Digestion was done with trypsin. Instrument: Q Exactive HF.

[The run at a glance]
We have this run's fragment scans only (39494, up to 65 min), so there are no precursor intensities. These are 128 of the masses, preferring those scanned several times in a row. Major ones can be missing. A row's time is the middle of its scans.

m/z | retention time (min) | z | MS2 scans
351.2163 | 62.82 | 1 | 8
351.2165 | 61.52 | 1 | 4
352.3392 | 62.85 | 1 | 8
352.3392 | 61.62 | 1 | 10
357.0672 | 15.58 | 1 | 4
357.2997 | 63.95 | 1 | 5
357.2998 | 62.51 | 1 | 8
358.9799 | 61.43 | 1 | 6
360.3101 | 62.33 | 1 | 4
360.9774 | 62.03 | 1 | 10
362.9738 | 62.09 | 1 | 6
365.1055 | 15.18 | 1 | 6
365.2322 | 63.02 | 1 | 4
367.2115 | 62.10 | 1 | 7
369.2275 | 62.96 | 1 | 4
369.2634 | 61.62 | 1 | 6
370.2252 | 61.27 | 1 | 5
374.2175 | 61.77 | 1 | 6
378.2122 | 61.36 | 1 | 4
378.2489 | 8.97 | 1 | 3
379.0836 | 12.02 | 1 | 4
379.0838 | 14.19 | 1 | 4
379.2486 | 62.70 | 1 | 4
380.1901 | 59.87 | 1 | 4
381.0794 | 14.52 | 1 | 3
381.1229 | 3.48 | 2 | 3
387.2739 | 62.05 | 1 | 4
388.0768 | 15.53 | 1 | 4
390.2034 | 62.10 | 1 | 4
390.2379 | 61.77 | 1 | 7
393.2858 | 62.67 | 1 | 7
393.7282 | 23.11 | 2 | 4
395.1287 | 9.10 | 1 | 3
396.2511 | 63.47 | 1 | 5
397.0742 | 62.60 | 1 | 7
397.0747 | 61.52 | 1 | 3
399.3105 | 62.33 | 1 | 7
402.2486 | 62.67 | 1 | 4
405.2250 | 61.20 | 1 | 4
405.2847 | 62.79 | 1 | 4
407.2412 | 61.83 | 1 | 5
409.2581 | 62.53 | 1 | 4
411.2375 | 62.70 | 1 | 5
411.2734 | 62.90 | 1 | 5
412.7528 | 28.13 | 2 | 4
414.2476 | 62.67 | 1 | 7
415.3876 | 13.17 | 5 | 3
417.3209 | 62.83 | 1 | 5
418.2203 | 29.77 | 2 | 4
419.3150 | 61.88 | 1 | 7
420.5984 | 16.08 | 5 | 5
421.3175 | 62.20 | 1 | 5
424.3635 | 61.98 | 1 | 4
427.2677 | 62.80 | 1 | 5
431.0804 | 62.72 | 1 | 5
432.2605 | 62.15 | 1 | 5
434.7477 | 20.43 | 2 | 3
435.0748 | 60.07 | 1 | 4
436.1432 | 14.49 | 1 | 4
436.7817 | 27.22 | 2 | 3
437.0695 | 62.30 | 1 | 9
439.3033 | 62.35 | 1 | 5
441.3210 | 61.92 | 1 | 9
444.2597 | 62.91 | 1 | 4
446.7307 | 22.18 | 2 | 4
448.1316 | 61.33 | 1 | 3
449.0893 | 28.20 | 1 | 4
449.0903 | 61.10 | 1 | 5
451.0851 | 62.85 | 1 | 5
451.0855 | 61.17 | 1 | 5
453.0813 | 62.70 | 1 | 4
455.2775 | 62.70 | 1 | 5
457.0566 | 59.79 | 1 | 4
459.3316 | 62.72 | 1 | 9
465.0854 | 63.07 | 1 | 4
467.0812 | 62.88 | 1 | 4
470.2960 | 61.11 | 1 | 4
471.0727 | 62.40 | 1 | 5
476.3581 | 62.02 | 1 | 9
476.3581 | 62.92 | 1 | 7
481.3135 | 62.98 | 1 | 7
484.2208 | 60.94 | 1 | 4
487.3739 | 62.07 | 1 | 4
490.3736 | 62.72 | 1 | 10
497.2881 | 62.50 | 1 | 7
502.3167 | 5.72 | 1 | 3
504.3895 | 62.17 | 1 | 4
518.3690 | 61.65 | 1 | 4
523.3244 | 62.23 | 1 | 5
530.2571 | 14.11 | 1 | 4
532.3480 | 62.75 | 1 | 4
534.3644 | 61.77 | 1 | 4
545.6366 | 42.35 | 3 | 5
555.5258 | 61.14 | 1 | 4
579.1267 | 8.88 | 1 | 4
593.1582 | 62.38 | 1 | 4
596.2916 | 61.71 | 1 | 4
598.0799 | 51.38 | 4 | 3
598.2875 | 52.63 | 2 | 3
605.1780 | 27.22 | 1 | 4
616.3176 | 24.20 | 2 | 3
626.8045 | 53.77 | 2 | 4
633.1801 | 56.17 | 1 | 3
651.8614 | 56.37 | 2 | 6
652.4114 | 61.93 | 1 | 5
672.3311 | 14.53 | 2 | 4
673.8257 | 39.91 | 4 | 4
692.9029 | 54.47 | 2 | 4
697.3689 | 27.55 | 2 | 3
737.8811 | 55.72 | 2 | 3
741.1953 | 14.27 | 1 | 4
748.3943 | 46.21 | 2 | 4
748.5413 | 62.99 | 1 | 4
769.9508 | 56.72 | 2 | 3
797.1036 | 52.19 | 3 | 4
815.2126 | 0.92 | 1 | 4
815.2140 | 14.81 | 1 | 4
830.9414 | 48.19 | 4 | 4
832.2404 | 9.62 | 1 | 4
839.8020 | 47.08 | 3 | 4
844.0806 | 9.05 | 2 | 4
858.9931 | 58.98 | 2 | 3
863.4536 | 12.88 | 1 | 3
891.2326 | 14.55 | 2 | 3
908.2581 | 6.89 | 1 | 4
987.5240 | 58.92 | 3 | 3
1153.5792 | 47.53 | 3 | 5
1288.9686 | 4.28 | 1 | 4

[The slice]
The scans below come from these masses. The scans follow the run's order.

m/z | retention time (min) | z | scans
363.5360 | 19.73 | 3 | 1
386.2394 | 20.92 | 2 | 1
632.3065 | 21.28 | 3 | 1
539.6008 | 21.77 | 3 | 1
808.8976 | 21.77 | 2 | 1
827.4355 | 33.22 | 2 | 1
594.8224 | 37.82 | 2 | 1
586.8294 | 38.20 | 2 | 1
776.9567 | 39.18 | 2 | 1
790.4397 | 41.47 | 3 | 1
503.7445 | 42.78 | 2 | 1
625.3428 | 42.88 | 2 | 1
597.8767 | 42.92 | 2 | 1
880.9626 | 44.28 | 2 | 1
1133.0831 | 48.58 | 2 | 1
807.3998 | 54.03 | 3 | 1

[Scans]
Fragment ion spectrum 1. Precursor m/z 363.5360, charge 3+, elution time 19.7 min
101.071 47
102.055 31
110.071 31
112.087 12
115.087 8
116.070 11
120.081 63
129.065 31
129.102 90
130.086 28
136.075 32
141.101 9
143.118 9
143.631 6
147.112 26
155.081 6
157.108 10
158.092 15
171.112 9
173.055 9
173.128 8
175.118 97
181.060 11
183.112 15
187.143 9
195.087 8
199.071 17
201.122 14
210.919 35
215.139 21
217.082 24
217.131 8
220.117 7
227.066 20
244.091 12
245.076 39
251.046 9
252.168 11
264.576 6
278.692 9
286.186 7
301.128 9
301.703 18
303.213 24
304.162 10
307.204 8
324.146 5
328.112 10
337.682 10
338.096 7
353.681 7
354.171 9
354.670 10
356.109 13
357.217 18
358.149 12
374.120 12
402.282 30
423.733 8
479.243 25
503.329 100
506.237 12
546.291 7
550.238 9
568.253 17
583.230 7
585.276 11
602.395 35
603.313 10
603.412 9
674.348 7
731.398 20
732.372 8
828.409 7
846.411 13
Ion assignments:
175.118	y1 +R
303.213	y2 +K
402.282	y3 +V
503.329	y4 +T
252.168	y4^2
602.395	y5 +V
301.703	y5^2
423.733	y7^2 +DE
157.108	y1-18
158.092	y1-17
286.186	y2-17
357.217	y6-18^2
215.139	a2
356.109	internal EDE-18
374.120	internal EDE
102.055	imm E
112.087	imm R-17
What it could be:
  IEDEVTVKR | 0.98

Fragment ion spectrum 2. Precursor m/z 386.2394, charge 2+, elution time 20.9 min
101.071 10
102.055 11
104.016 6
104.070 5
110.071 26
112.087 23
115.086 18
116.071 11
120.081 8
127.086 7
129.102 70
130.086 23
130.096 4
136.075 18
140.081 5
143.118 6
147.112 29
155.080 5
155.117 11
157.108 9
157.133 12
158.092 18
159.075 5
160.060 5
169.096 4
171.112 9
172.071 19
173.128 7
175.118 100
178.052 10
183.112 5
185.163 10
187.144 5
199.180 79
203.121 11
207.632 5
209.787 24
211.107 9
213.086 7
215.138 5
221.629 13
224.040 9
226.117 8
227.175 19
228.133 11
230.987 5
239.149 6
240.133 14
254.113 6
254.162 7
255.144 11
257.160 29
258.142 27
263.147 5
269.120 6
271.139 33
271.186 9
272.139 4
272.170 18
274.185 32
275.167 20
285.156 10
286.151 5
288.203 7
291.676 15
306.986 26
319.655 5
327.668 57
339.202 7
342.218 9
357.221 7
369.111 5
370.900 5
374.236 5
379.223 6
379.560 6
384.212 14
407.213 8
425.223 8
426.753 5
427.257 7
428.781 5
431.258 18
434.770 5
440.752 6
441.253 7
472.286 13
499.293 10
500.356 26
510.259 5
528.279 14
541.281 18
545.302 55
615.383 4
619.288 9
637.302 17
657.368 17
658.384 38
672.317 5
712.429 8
Ion assignments:
147.112	y1 +K
275.167	y2 +Q
374.236	y3 +V
431.258	y4 +G
545.302	y5 +N
658.384	y6 +L
227.175	b2 +LL
129.102	y1-18
130.086	y1-17
257.160	y2-18
258.142	y2-17
528.279	y5-17
199.180	a2
271.139	internal NGV
285.156	internal LNG
101.071	imm Q
What it could be:
  LLNGVQK | 0.98

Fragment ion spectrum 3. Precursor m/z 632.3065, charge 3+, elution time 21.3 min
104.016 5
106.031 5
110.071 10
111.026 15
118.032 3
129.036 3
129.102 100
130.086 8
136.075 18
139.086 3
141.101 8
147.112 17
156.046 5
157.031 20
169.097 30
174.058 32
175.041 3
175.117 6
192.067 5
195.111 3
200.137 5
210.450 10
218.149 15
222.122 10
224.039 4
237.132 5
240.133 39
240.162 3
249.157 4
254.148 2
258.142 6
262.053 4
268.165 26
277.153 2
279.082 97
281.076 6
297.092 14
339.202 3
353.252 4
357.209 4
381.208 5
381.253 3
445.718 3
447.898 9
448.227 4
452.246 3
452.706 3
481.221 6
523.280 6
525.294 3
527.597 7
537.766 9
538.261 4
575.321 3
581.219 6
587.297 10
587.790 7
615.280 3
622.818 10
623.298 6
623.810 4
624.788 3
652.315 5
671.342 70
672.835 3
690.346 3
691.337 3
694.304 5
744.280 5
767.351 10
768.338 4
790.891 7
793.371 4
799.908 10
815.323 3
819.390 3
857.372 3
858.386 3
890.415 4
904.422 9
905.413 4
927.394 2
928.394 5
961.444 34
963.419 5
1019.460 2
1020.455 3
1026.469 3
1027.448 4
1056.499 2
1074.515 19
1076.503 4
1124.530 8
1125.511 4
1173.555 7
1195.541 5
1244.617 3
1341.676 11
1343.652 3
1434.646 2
Ion assignments: no ion series assigned
What it could be: unidentified

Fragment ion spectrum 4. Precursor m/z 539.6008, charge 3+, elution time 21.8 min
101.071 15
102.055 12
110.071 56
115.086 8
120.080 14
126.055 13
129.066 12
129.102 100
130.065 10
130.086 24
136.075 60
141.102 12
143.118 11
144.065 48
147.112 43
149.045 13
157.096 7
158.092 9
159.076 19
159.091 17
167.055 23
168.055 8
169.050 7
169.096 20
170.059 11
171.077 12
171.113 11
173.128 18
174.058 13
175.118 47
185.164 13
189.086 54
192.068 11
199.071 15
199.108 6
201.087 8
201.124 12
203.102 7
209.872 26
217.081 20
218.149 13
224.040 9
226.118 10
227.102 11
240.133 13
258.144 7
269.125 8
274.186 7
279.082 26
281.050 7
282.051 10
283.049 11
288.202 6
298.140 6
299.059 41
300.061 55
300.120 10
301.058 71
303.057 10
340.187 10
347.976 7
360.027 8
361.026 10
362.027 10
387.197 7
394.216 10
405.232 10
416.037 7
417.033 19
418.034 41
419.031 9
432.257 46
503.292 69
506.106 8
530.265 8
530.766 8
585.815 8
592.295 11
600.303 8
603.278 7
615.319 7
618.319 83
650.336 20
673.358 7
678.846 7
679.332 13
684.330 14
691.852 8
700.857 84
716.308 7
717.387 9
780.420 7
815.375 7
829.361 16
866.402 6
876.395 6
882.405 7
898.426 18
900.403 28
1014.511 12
Ion assignments:
175.118	y1 +R
274.186	y2 +V
432.257	y4 +GT
503.292	y5 +A
618.319	y6 +D
717.387	y7 +V
1014.511	y10 +PEA
585.815	y11^2 +R
650.336	y12^2 +E
700.857	y13^2 +T
217.081	b2 +DT
829.361	b7
900.403	b8 +A
158.092	y1-17
600.303	y6-18
691.852	y13-18^2
199.071	b2-18
300.120	b3-18
189.086	a2
240.133	internal GTV-18
258.144	internal GTV
298.140	internal PEA
387.197	internal TER
102.055	imm E
What it could be:
  DTTERPEAVDAGTVR | 0.99

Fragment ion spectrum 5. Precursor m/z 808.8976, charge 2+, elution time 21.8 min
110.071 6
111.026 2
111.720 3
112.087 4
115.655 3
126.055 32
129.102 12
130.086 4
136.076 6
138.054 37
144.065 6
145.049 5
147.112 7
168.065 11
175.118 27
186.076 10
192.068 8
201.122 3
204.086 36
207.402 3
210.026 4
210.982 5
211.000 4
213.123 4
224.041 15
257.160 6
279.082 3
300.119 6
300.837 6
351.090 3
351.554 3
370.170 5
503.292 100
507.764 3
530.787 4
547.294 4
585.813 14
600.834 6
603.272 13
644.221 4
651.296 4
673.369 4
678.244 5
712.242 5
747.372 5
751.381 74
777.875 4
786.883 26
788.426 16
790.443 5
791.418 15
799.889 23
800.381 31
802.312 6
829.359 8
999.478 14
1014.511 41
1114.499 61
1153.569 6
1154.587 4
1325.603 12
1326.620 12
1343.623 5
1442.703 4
The same neutral mass as scan 4, at another charge and at about the same time. Shared peaks include that scan's b7, y1, y5, y10 and y11^2.
Ion assignments:
175.118	y1 +R
503.292	y5
788.426	y8 +AVD
1014.511	y10 +PE
507.764	y10^2
585.813	y11^2 +R
751.381	y14^2 +TTE
603.272	b5
829.359	b7 +PE
999.478	b9 +AV
1114.499	b10 +D
257.160	y2-17
300.119	b3-18
1325.603	b13-18
799.889	precursor-18^2
800.381	precursor-17^2
201.122	internal TV
112.087	imm R-17
What it could be:
  DTTERPEAVDAGTVR | 0.99

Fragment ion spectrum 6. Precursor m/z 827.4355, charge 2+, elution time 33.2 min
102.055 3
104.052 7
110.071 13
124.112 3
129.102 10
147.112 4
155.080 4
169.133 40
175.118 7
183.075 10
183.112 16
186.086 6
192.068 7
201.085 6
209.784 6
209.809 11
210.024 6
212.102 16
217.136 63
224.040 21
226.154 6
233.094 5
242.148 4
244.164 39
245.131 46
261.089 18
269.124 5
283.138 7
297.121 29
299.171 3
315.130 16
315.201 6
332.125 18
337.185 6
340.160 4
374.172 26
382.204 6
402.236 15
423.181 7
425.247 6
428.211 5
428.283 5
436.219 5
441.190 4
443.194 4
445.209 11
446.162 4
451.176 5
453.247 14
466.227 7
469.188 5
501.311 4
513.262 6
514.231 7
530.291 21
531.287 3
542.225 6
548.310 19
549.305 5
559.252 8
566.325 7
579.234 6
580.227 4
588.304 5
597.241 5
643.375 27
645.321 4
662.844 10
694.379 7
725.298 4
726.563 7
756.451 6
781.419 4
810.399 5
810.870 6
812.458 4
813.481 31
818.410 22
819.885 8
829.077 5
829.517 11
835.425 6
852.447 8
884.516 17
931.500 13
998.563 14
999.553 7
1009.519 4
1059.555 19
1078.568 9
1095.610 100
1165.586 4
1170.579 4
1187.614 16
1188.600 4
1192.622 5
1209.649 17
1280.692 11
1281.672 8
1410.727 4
Ion assignments:
147.112	y1 +K
244.164	y2 +P
315.201	y3 +A
402.236	y4 +S
530.291	y5 +Q
643.375	y6 +I
756.451	y7 +I
813.481	y8 +G
884.516	y9 +A
998.563	y10 +N
1095.610	y11 +P
548.310	y11^2
1209.649	y12 +N
1280.692	y13 +A
245.131	b2 +LM
374.172	b3 +E
445.209	b4 +A
559.252	b5 +N
129.102	y1-18
226.154	y2-18
513.262	y5-17
1192.622	y12-17
542.225	b5-17
217.136	a2
183.075	internal EA-18
186.086	internal AN
201.085	internal EA
212.102	internal NP
233.094	internal ME-28
242.148	internal IQ
261.089	internal ME
283.138	internal ANP
315.130	internal EAN
332.125	internal MEA
340.160	internal PNAG
453.247	internal PNAGI
566.325	internal PNAGII
102.055	imm E
104.052	imm M
What it could be:
  LMEANPNAGIIQSAPK | 0.99

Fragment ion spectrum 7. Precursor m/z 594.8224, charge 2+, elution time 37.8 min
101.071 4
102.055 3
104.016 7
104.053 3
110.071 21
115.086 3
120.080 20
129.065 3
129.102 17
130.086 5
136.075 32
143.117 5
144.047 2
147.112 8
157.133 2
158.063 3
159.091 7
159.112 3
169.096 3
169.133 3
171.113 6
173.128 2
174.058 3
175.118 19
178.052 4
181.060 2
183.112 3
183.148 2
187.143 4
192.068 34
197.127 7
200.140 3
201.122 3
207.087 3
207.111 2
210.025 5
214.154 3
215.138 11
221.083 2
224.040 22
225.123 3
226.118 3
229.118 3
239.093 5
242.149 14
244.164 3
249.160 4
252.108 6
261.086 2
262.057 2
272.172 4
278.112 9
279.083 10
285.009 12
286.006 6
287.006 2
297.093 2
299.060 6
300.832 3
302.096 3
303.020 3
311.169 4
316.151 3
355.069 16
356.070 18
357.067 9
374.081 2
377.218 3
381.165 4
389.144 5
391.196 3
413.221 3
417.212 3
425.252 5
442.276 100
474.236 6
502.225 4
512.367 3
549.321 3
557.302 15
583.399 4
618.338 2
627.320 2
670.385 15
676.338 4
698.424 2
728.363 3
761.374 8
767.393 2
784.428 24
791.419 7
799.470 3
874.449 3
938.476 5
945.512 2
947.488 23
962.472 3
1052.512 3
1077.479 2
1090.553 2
Ion assignments:
175.118	y1 +R
442.276	y4 +PAV
557.302	y5 +D
670.385	y6 +L
784.428	y7 +N
947.488	y8 +Y
129.065	b2 +AG
242.149	b3 +L
425.252	y4-17
502.225	b5-17
101.071	a2
214.154	a3
391.196	internal LYN
136.075	imm Y
What it could be:
  AGLYNLDPAVR | 0.50
  AGIYNLDPAVR | 0.50

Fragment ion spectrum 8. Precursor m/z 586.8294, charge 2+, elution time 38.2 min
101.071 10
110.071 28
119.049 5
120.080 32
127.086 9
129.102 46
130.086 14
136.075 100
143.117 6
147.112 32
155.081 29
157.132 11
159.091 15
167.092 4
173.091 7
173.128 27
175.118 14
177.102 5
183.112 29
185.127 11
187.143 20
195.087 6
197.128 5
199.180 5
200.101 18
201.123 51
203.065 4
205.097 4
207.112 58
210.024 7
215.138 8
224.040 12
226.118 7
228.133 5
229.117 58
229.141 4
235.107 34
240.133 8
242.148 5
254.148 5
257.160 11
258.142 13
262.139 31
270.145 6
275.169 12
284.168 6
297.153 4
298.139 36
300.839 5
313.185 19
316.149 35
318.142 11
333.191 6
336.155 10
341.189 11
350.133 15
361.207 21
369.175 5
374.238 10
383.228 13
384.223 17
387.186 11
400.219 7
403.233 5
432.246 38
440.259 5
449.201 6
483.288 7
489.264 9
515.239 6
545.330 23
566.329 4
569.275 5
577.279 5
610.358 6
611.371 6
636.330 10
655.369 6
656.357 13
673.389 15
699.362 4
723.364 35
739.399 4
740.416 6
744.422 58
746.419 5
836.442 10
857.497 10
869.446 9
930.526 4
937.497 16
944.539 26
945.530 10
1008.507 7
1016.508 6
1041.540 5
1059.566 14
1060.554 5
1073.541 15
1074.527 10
Ion assignments:
147.112	y1 +K
262.139	y2 +D
361.207	y3 +V
432.246	y4 +A
545.330	y5 +I
673.389	y6 +Q
744.422	y7 +A
944.539	y9 +SL
1059.566	y10 +D
229.117	b2 +LD
316.149	b3 +S
129.102	y1-18
130.086	y1-17
655.369	y6-18
656.357	y6-17
298.139	b3-18
201.123	a2
313.185	internal LAQ
384.223	internal AQIA
387.186	internal DSLA
400.219	internal SLAQ
101.071	imm Q
What it could be:
  LDSLAQIAVDK | 0.99

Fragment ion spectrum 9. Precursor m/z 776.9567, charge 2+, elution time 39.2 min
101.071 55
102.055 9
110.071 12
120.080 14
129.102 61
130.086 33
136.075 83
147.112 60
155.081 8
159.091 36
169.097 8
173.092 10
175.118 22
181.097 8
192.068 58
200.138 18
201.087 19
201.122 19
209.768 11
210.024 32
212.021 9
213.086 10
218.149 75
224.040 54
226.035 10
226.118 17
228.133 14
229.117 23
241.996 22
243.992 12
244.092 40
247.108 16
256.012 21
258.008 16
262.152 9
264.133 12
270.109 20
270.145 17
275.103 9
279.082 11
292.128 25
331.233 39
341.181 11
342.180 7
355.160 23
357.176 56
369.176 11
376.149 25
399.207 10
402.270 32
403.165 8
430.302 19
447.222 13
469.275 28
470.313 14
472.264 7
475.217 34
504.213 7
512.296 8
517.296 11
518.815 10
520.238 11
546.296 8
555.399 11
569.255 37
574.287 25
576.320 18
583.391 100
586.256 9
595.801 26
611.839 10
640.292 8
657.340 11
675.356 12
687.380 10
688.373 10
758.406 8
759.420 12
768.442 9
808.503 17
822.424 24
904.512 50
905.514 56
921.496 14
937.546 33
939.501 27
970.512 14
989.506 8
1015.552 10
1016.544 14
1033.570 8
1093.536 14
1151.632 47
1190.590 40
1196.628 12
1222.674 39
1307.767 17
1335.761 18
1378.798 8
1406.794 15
Ion assignments:
147.112	y1 +K
218.149	y2 +A
331.233	y3 +L
402.270	y4 +A
517.296	y5 +D
970.512	y9
470.313	b4
583.391	b5 +L
808.503	b7 +PQ
937.546	b8 +E
469.275	b8^2
518.815	b9^2 +V
1151.632	b10 +D
576.320	b10^2
1222.674	b11 +A
611.839	b11^2
1335.761	b12 +L
1406.794	b13 +A
129.102	y1-18
130.086	y1-17
200.138	y2-18
201.122	y2-17
1378.798	y13-18
555.399	a5
1307.767	a12
768.442	precursor-17^2
355.160	internal PQE
357.176	internal QEV
569.255	internal PQEVD
640.292	internal PQEVDA
101.071	imm Q
102.055	imm E
What it could be:
  RVTILPQEVDALAK | 0.99

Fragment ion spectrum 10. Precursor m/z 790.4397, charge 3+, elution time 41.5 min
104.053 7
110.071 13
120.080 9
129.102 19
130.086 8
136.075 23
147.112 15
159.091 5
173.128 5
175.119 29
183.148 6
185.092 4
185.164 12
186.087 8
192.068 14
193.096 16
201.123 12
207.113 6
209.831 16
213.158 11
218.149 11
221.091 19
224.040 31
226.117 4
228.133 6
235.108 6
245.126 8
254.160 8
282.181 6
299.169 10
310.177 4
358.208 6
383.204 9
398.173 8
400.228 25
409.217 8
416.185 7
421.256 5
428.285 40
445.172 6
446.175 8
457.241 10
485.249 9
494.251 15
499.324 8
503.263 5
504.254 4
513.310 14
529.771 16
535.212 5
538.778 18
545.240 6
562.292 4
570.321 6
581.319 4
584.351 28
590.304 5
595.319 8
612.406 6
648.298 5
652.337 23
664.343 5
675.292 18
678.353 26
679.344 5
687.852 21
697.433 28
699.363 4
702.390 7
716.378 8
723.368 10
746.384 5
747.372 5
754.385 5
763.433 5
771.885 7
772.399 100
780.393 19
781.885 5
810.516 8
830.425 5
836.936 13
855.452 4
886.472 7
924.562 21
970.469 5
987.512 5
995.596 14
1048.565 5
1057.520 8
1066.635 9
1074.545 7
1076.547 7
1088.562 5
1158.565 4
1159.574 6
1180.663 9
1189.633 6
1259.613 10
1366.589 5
Ion assignments:
175.119	y1 +R
400.228	y3 +PQ
513.310	y4 +L
584.351	y5 +A
697.433	y6 +L
810.516	y7 +L
924.562	y8 +N
995.596	y9 +A
1066.635	y10 +A
1180.663	y11 +N
254.160	b2 +PR
716.378	b6
409.217	b7^2 +T
503.263	b9^2 +ST
1076.547	b10 +A
538.778	b10^2
1189.633	b11 +L
595.319	b11^2
652.337	b12^2 +N
687.852	b13^2 +A
723.368	b14^2 +A
780.393	b15^2 +N
836.936	b16^2 +L
383.204	y3-17
699.363	b6-17
987.512	b9-18
494.251	b9-18^2
529.771	b10-18^2
679.344	b13-17^2
771.885	b15-17^2
282.181	internal ALP
299.169	internal ALN
110.071	imm H
What it could be:
  PRPLHDTSTALNAANLLALPQR | 0.99

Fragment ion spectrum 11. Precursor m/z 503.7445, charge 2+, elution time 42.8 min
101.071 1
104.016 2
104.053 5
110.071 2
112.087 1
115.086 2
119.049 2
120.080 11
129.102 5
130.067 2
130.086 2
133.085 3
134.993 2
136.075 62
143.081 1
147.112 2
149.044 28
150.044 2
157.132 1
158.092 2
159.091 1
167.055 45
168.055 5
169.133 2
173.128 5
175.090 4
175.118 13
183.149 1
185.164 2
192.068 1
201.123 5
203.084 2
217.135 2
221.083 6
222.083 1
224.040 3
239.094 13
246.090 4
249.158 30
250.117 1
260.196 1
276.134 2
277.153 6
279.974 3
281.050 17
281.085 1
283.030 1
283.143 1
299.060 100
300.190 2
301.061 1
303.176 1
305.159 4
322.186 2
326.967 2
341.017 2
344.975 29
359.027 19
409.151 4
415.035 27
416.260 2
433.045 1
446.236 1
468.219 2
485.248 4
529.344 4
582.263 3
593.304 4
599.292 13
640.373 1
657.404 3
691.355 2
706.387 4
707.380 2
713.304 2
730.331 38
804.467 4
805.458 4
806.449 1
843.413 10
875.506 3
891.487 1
Ion assignments:
175.118	y1 +R
322.186	y2 +F
485.248	y3 +Y
599.292	y4 +N
730.331	y5 +M
843.413	y6 +L
277.153	b2 +YL
158.092	y1-17
305.159	y2-17
468.219	y3-17
582.263	y4-17
713.304	y5-17
249.158	a2
409.151	internal MNY
104.053	imm M
112.087	imm R-17
120.080	imm F
136.075	imm Y
What it could be:
  YLMNYFR | 0.99

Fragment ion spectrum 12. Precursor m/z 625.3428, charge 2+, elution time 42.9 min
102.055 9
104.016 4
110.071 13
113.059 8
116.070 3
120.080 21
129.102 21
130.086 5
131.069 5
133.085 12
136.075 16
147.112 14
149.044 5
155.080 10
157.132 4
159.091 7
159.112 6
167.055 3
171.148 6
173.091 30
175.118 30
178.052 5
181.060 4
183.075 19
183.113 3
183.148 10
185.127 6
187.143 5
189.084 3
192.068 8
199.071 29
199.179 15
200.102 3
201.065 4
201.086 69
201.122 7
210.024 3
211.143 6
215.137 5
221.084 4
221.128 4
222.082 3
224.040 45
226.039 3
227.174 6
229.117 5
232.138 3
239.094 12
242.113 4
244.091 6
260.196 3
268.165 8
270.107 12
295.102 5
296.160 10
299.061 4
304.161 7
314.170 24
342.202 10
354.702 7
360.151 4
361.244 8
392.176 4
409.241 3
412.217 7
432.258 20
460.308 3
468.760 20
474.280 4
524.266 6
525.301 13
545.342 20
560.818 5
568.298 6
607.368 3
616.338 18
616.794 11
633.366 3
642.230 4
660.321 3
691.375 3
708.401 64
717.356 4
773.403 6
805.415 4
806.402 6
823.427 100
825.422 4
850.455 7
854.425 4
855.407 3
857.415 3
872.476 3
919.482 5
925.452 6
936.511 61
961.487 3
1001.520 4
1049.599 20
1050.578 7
Ion assignments:
175.118	y1 +R
304.161	y2 +E
432.258	y3 +K
545.342	y4 +L
708.401	y5 +Y
354.702	y5^2
823.427	y6 +D
412.217	y6^2
936.511	y7 +L
468.760	y7^2
1049.599	y8 +L
525.301	y8^2
560.818	y9^2 +A
201.086	b2 +EA
314.170	b3 +L
691.375	y5-17
805.415	y6-18
806.402	y6-17
919.482	y7-17
183.075	b2-18
296.160	b3-18
409.241	b4-18
524.266	b5-18
102.055	a1
173.091	a2
616.338	precursor-18^2
157.132	internal AL-28
185.127	internal AL
199.179	internal LL-28
201.122	internal LD-28
227.174	internal LL
229.117	internal LD
342.202	internal LLD
136.075	imm Y
What it could be:
  EALLDYLKER | 0.99

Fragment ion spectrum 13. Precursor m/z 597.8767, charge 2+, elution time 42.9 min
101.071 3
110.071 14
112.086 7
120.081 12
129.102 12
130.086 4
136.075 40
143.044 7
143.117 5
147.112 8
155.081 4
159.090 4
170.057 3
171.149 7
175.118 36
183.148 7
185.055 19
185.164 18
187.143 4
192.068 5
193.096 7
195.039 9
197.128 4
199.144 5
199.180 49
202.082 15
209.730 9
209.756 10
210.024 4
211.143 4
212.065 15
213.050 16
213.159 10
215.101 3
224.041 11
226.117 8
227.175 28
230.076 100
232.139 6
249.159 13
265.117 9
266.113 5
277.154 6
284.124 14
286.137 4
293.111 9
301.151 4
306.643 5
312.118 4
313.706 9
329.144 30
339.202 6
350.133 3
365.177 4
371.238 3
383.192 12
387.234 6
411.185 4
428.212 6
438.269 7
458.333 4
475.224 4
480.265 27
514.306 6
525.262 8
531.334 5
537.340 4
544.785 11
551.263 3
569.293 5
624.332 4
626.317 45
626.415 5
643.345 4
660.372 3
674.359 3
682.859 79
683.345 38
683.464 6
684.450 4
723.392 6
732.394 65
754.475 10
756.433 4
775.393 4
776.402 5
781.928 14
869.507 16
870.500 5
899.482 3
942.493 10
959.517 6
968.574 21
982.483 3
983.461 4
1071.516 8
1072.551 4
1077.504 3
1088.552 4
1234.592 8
Ion assignments:
147.112	y1 +K
458.333	y4 +LVV
754.475	y7 +APQ
869.507	y8 +D
968.574	y9 +V
227.175	b2 +LL
129.102	y1-18
130.086	y1-17
199.180	a2
101.071	imm Q
What it could be:
  LLVDAPQLVVK | 0.90
Likely interfering peptide: DNVVIYEGELESLRR (3+, m/z 597.98): y1 175.118, b2 230.076, b3 329.144, b4 428.212, y4 531.334, y5 660.372, y8 959.517

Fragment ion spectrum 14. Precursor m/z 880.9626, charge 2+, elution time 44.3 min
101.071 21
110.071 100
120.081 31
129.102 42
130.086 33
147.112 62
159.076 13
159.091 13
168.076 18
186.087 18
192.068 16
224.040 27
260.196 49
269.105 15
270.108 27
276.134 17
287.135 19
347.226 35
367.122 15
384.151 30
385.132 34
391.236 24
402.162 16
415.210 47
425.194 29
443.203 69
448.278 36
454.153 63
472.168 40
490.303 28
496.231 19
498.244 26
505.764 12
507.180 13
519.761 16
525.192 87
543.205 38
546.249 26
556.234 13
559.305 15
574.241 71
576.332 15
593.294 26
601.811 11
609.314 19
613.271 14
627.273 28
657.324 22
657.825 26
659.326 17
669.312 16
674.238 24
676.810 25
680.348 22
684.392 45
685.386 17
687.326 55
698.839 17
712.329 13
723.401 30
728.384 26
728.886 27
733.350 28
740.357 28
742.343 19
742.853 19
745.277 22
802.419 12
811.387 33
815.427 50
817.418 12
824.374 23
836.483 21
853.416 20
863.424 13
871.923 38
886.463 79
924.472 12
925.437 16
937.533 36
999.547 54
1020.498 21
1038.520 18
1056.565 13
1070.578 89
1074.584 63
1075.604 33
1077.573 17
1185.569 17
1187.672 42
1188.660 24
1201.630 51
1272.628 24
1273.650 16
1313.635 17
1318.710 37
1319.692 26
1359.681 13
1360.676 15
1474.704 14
Ion assignments:
147.112	y1 +K
260.196	y2 +L
347.226	y3 +S
448.278	y4 +T
576.332	y5 +Q
723.401	y6 +F
836.483	y7 +L
937.533	y8 +T
1074.584	y9 +H
1187.672	y10 +L
1318.710	y11 +M
728.384	y12^2 +H
159.076	b2 +TG
443.203	b4 +FH
574.241	b5 +M
687.326	b6 +L
824.374	b7 +H
925.437	b8 +T
1038.520	b9 +L
519.761	b9^2
1185.569	b10 +F
593.294	b10^2
1313.635	b11 +Q
657.324	b11^2
129.102	y1-18
130.086	y1-17
559.305	y5-17
1056.565	y9-18
425.194	b4-18
556.234	b5-18
669.312	b6-18
1020.498	b9-18
698.839	b12-18^2
742.853	b13-17^2
415.210	a4
546.249	a5
659.326	a6
101.071	imm Q
110.071	imm H
120.081	imm F
657.825	b11^2 M+1
728.886	y12^2 M+1
What it could be:
  TGFHMLHTLFQTSLK | 0.99
Likely interfering peptide: QGTDSAMALAMGHVMLK (2+, m/z 880.93): b2 186.087, b3 287.135, y3 391.236, b4 402.162, y4 490.303, y7 815.427, y8 886.463, y9 999.547, y10 1070.578, y13 1359.681

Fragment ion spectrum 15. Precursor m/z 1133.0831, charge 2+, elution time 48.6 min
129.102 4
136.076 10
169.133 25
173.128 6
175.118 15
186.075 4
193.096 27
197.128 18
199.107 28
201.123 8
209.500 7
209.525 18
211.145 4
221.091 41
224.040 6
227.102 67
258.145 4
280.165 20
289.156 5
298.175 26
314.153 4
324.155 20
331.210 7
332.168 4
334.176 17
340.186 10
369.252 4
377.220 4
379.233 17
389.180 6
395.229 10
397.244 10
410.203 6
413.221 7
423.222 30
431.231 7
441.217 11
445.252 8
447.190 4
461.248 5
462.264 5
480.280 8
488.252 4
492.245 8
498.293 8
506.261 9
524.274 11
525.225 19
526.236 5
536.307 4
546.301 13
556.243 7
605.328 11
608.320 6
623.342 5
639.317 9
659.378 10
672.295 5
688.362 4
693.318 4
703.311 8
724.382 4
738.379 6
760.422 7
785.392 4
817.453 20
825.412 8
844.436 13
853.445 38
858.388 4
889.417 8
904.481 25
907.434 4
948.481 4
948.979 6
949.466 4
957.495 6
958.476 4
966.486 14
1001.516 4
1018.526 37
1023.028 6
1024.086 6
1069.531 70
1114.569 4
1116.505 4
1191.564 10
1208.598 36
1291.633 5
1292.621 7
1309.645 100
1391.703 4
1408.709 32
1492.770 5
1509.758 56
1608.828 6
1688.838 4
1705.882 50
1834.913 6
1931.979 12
Ion assignments: no ion series assigned
What it could be: no peptide assigned

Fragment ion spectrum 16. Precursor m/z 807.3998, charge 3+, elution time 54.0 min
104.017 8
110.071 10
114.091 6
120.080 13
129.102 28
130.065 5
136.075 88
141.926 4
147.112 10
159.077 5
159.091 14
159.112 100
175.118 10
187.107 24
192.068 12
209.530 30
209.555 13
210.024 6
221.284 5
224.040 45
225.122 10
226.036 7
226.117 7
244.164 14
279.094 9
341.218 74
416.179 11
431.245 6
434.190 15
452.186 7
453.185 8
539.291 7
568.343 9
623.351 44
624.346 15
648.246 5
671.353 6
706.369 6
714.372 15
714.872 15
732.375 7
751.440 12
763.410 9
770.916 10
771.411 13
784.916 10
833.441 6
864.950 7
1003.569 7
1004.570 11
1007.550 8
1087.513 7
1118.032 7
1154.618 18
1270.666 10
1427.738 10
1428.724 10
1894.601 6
Ion assignments: no ion series assigned
What it could be: unidentified

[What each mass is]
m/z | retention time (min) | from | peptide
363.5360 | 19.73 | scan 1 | IEDEVTVKR
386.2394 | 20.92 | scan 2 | LLNGVQK
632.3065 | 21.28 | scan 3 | not assigned
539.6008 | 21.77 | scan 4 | DTTERPEAVDAGTVR
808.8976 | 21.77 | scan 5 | DTTERPEAVDAGTVR
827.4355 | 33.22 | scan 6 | LMEANPNAGIIQSAPK
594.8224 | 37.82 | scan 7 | AGLYNLDPAVR (I or L uncertain)
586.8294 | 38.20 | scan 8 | LDSLAQIAVDK
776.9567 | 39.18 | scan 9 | RVTILPQEVDALAK
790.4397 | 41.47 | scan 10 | PRPLHDTSTALNAANLLALPQR
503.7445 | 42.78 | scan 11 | YLMNYFR
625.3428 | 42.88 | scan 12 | EALLDYLKER
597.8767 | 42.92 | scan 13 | LLVDAPQLVVK
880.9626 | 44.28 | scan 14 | TGFHMLHTLFQTSLK
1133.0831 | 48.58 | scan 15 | not assigned
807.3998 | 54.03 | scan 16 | not assigned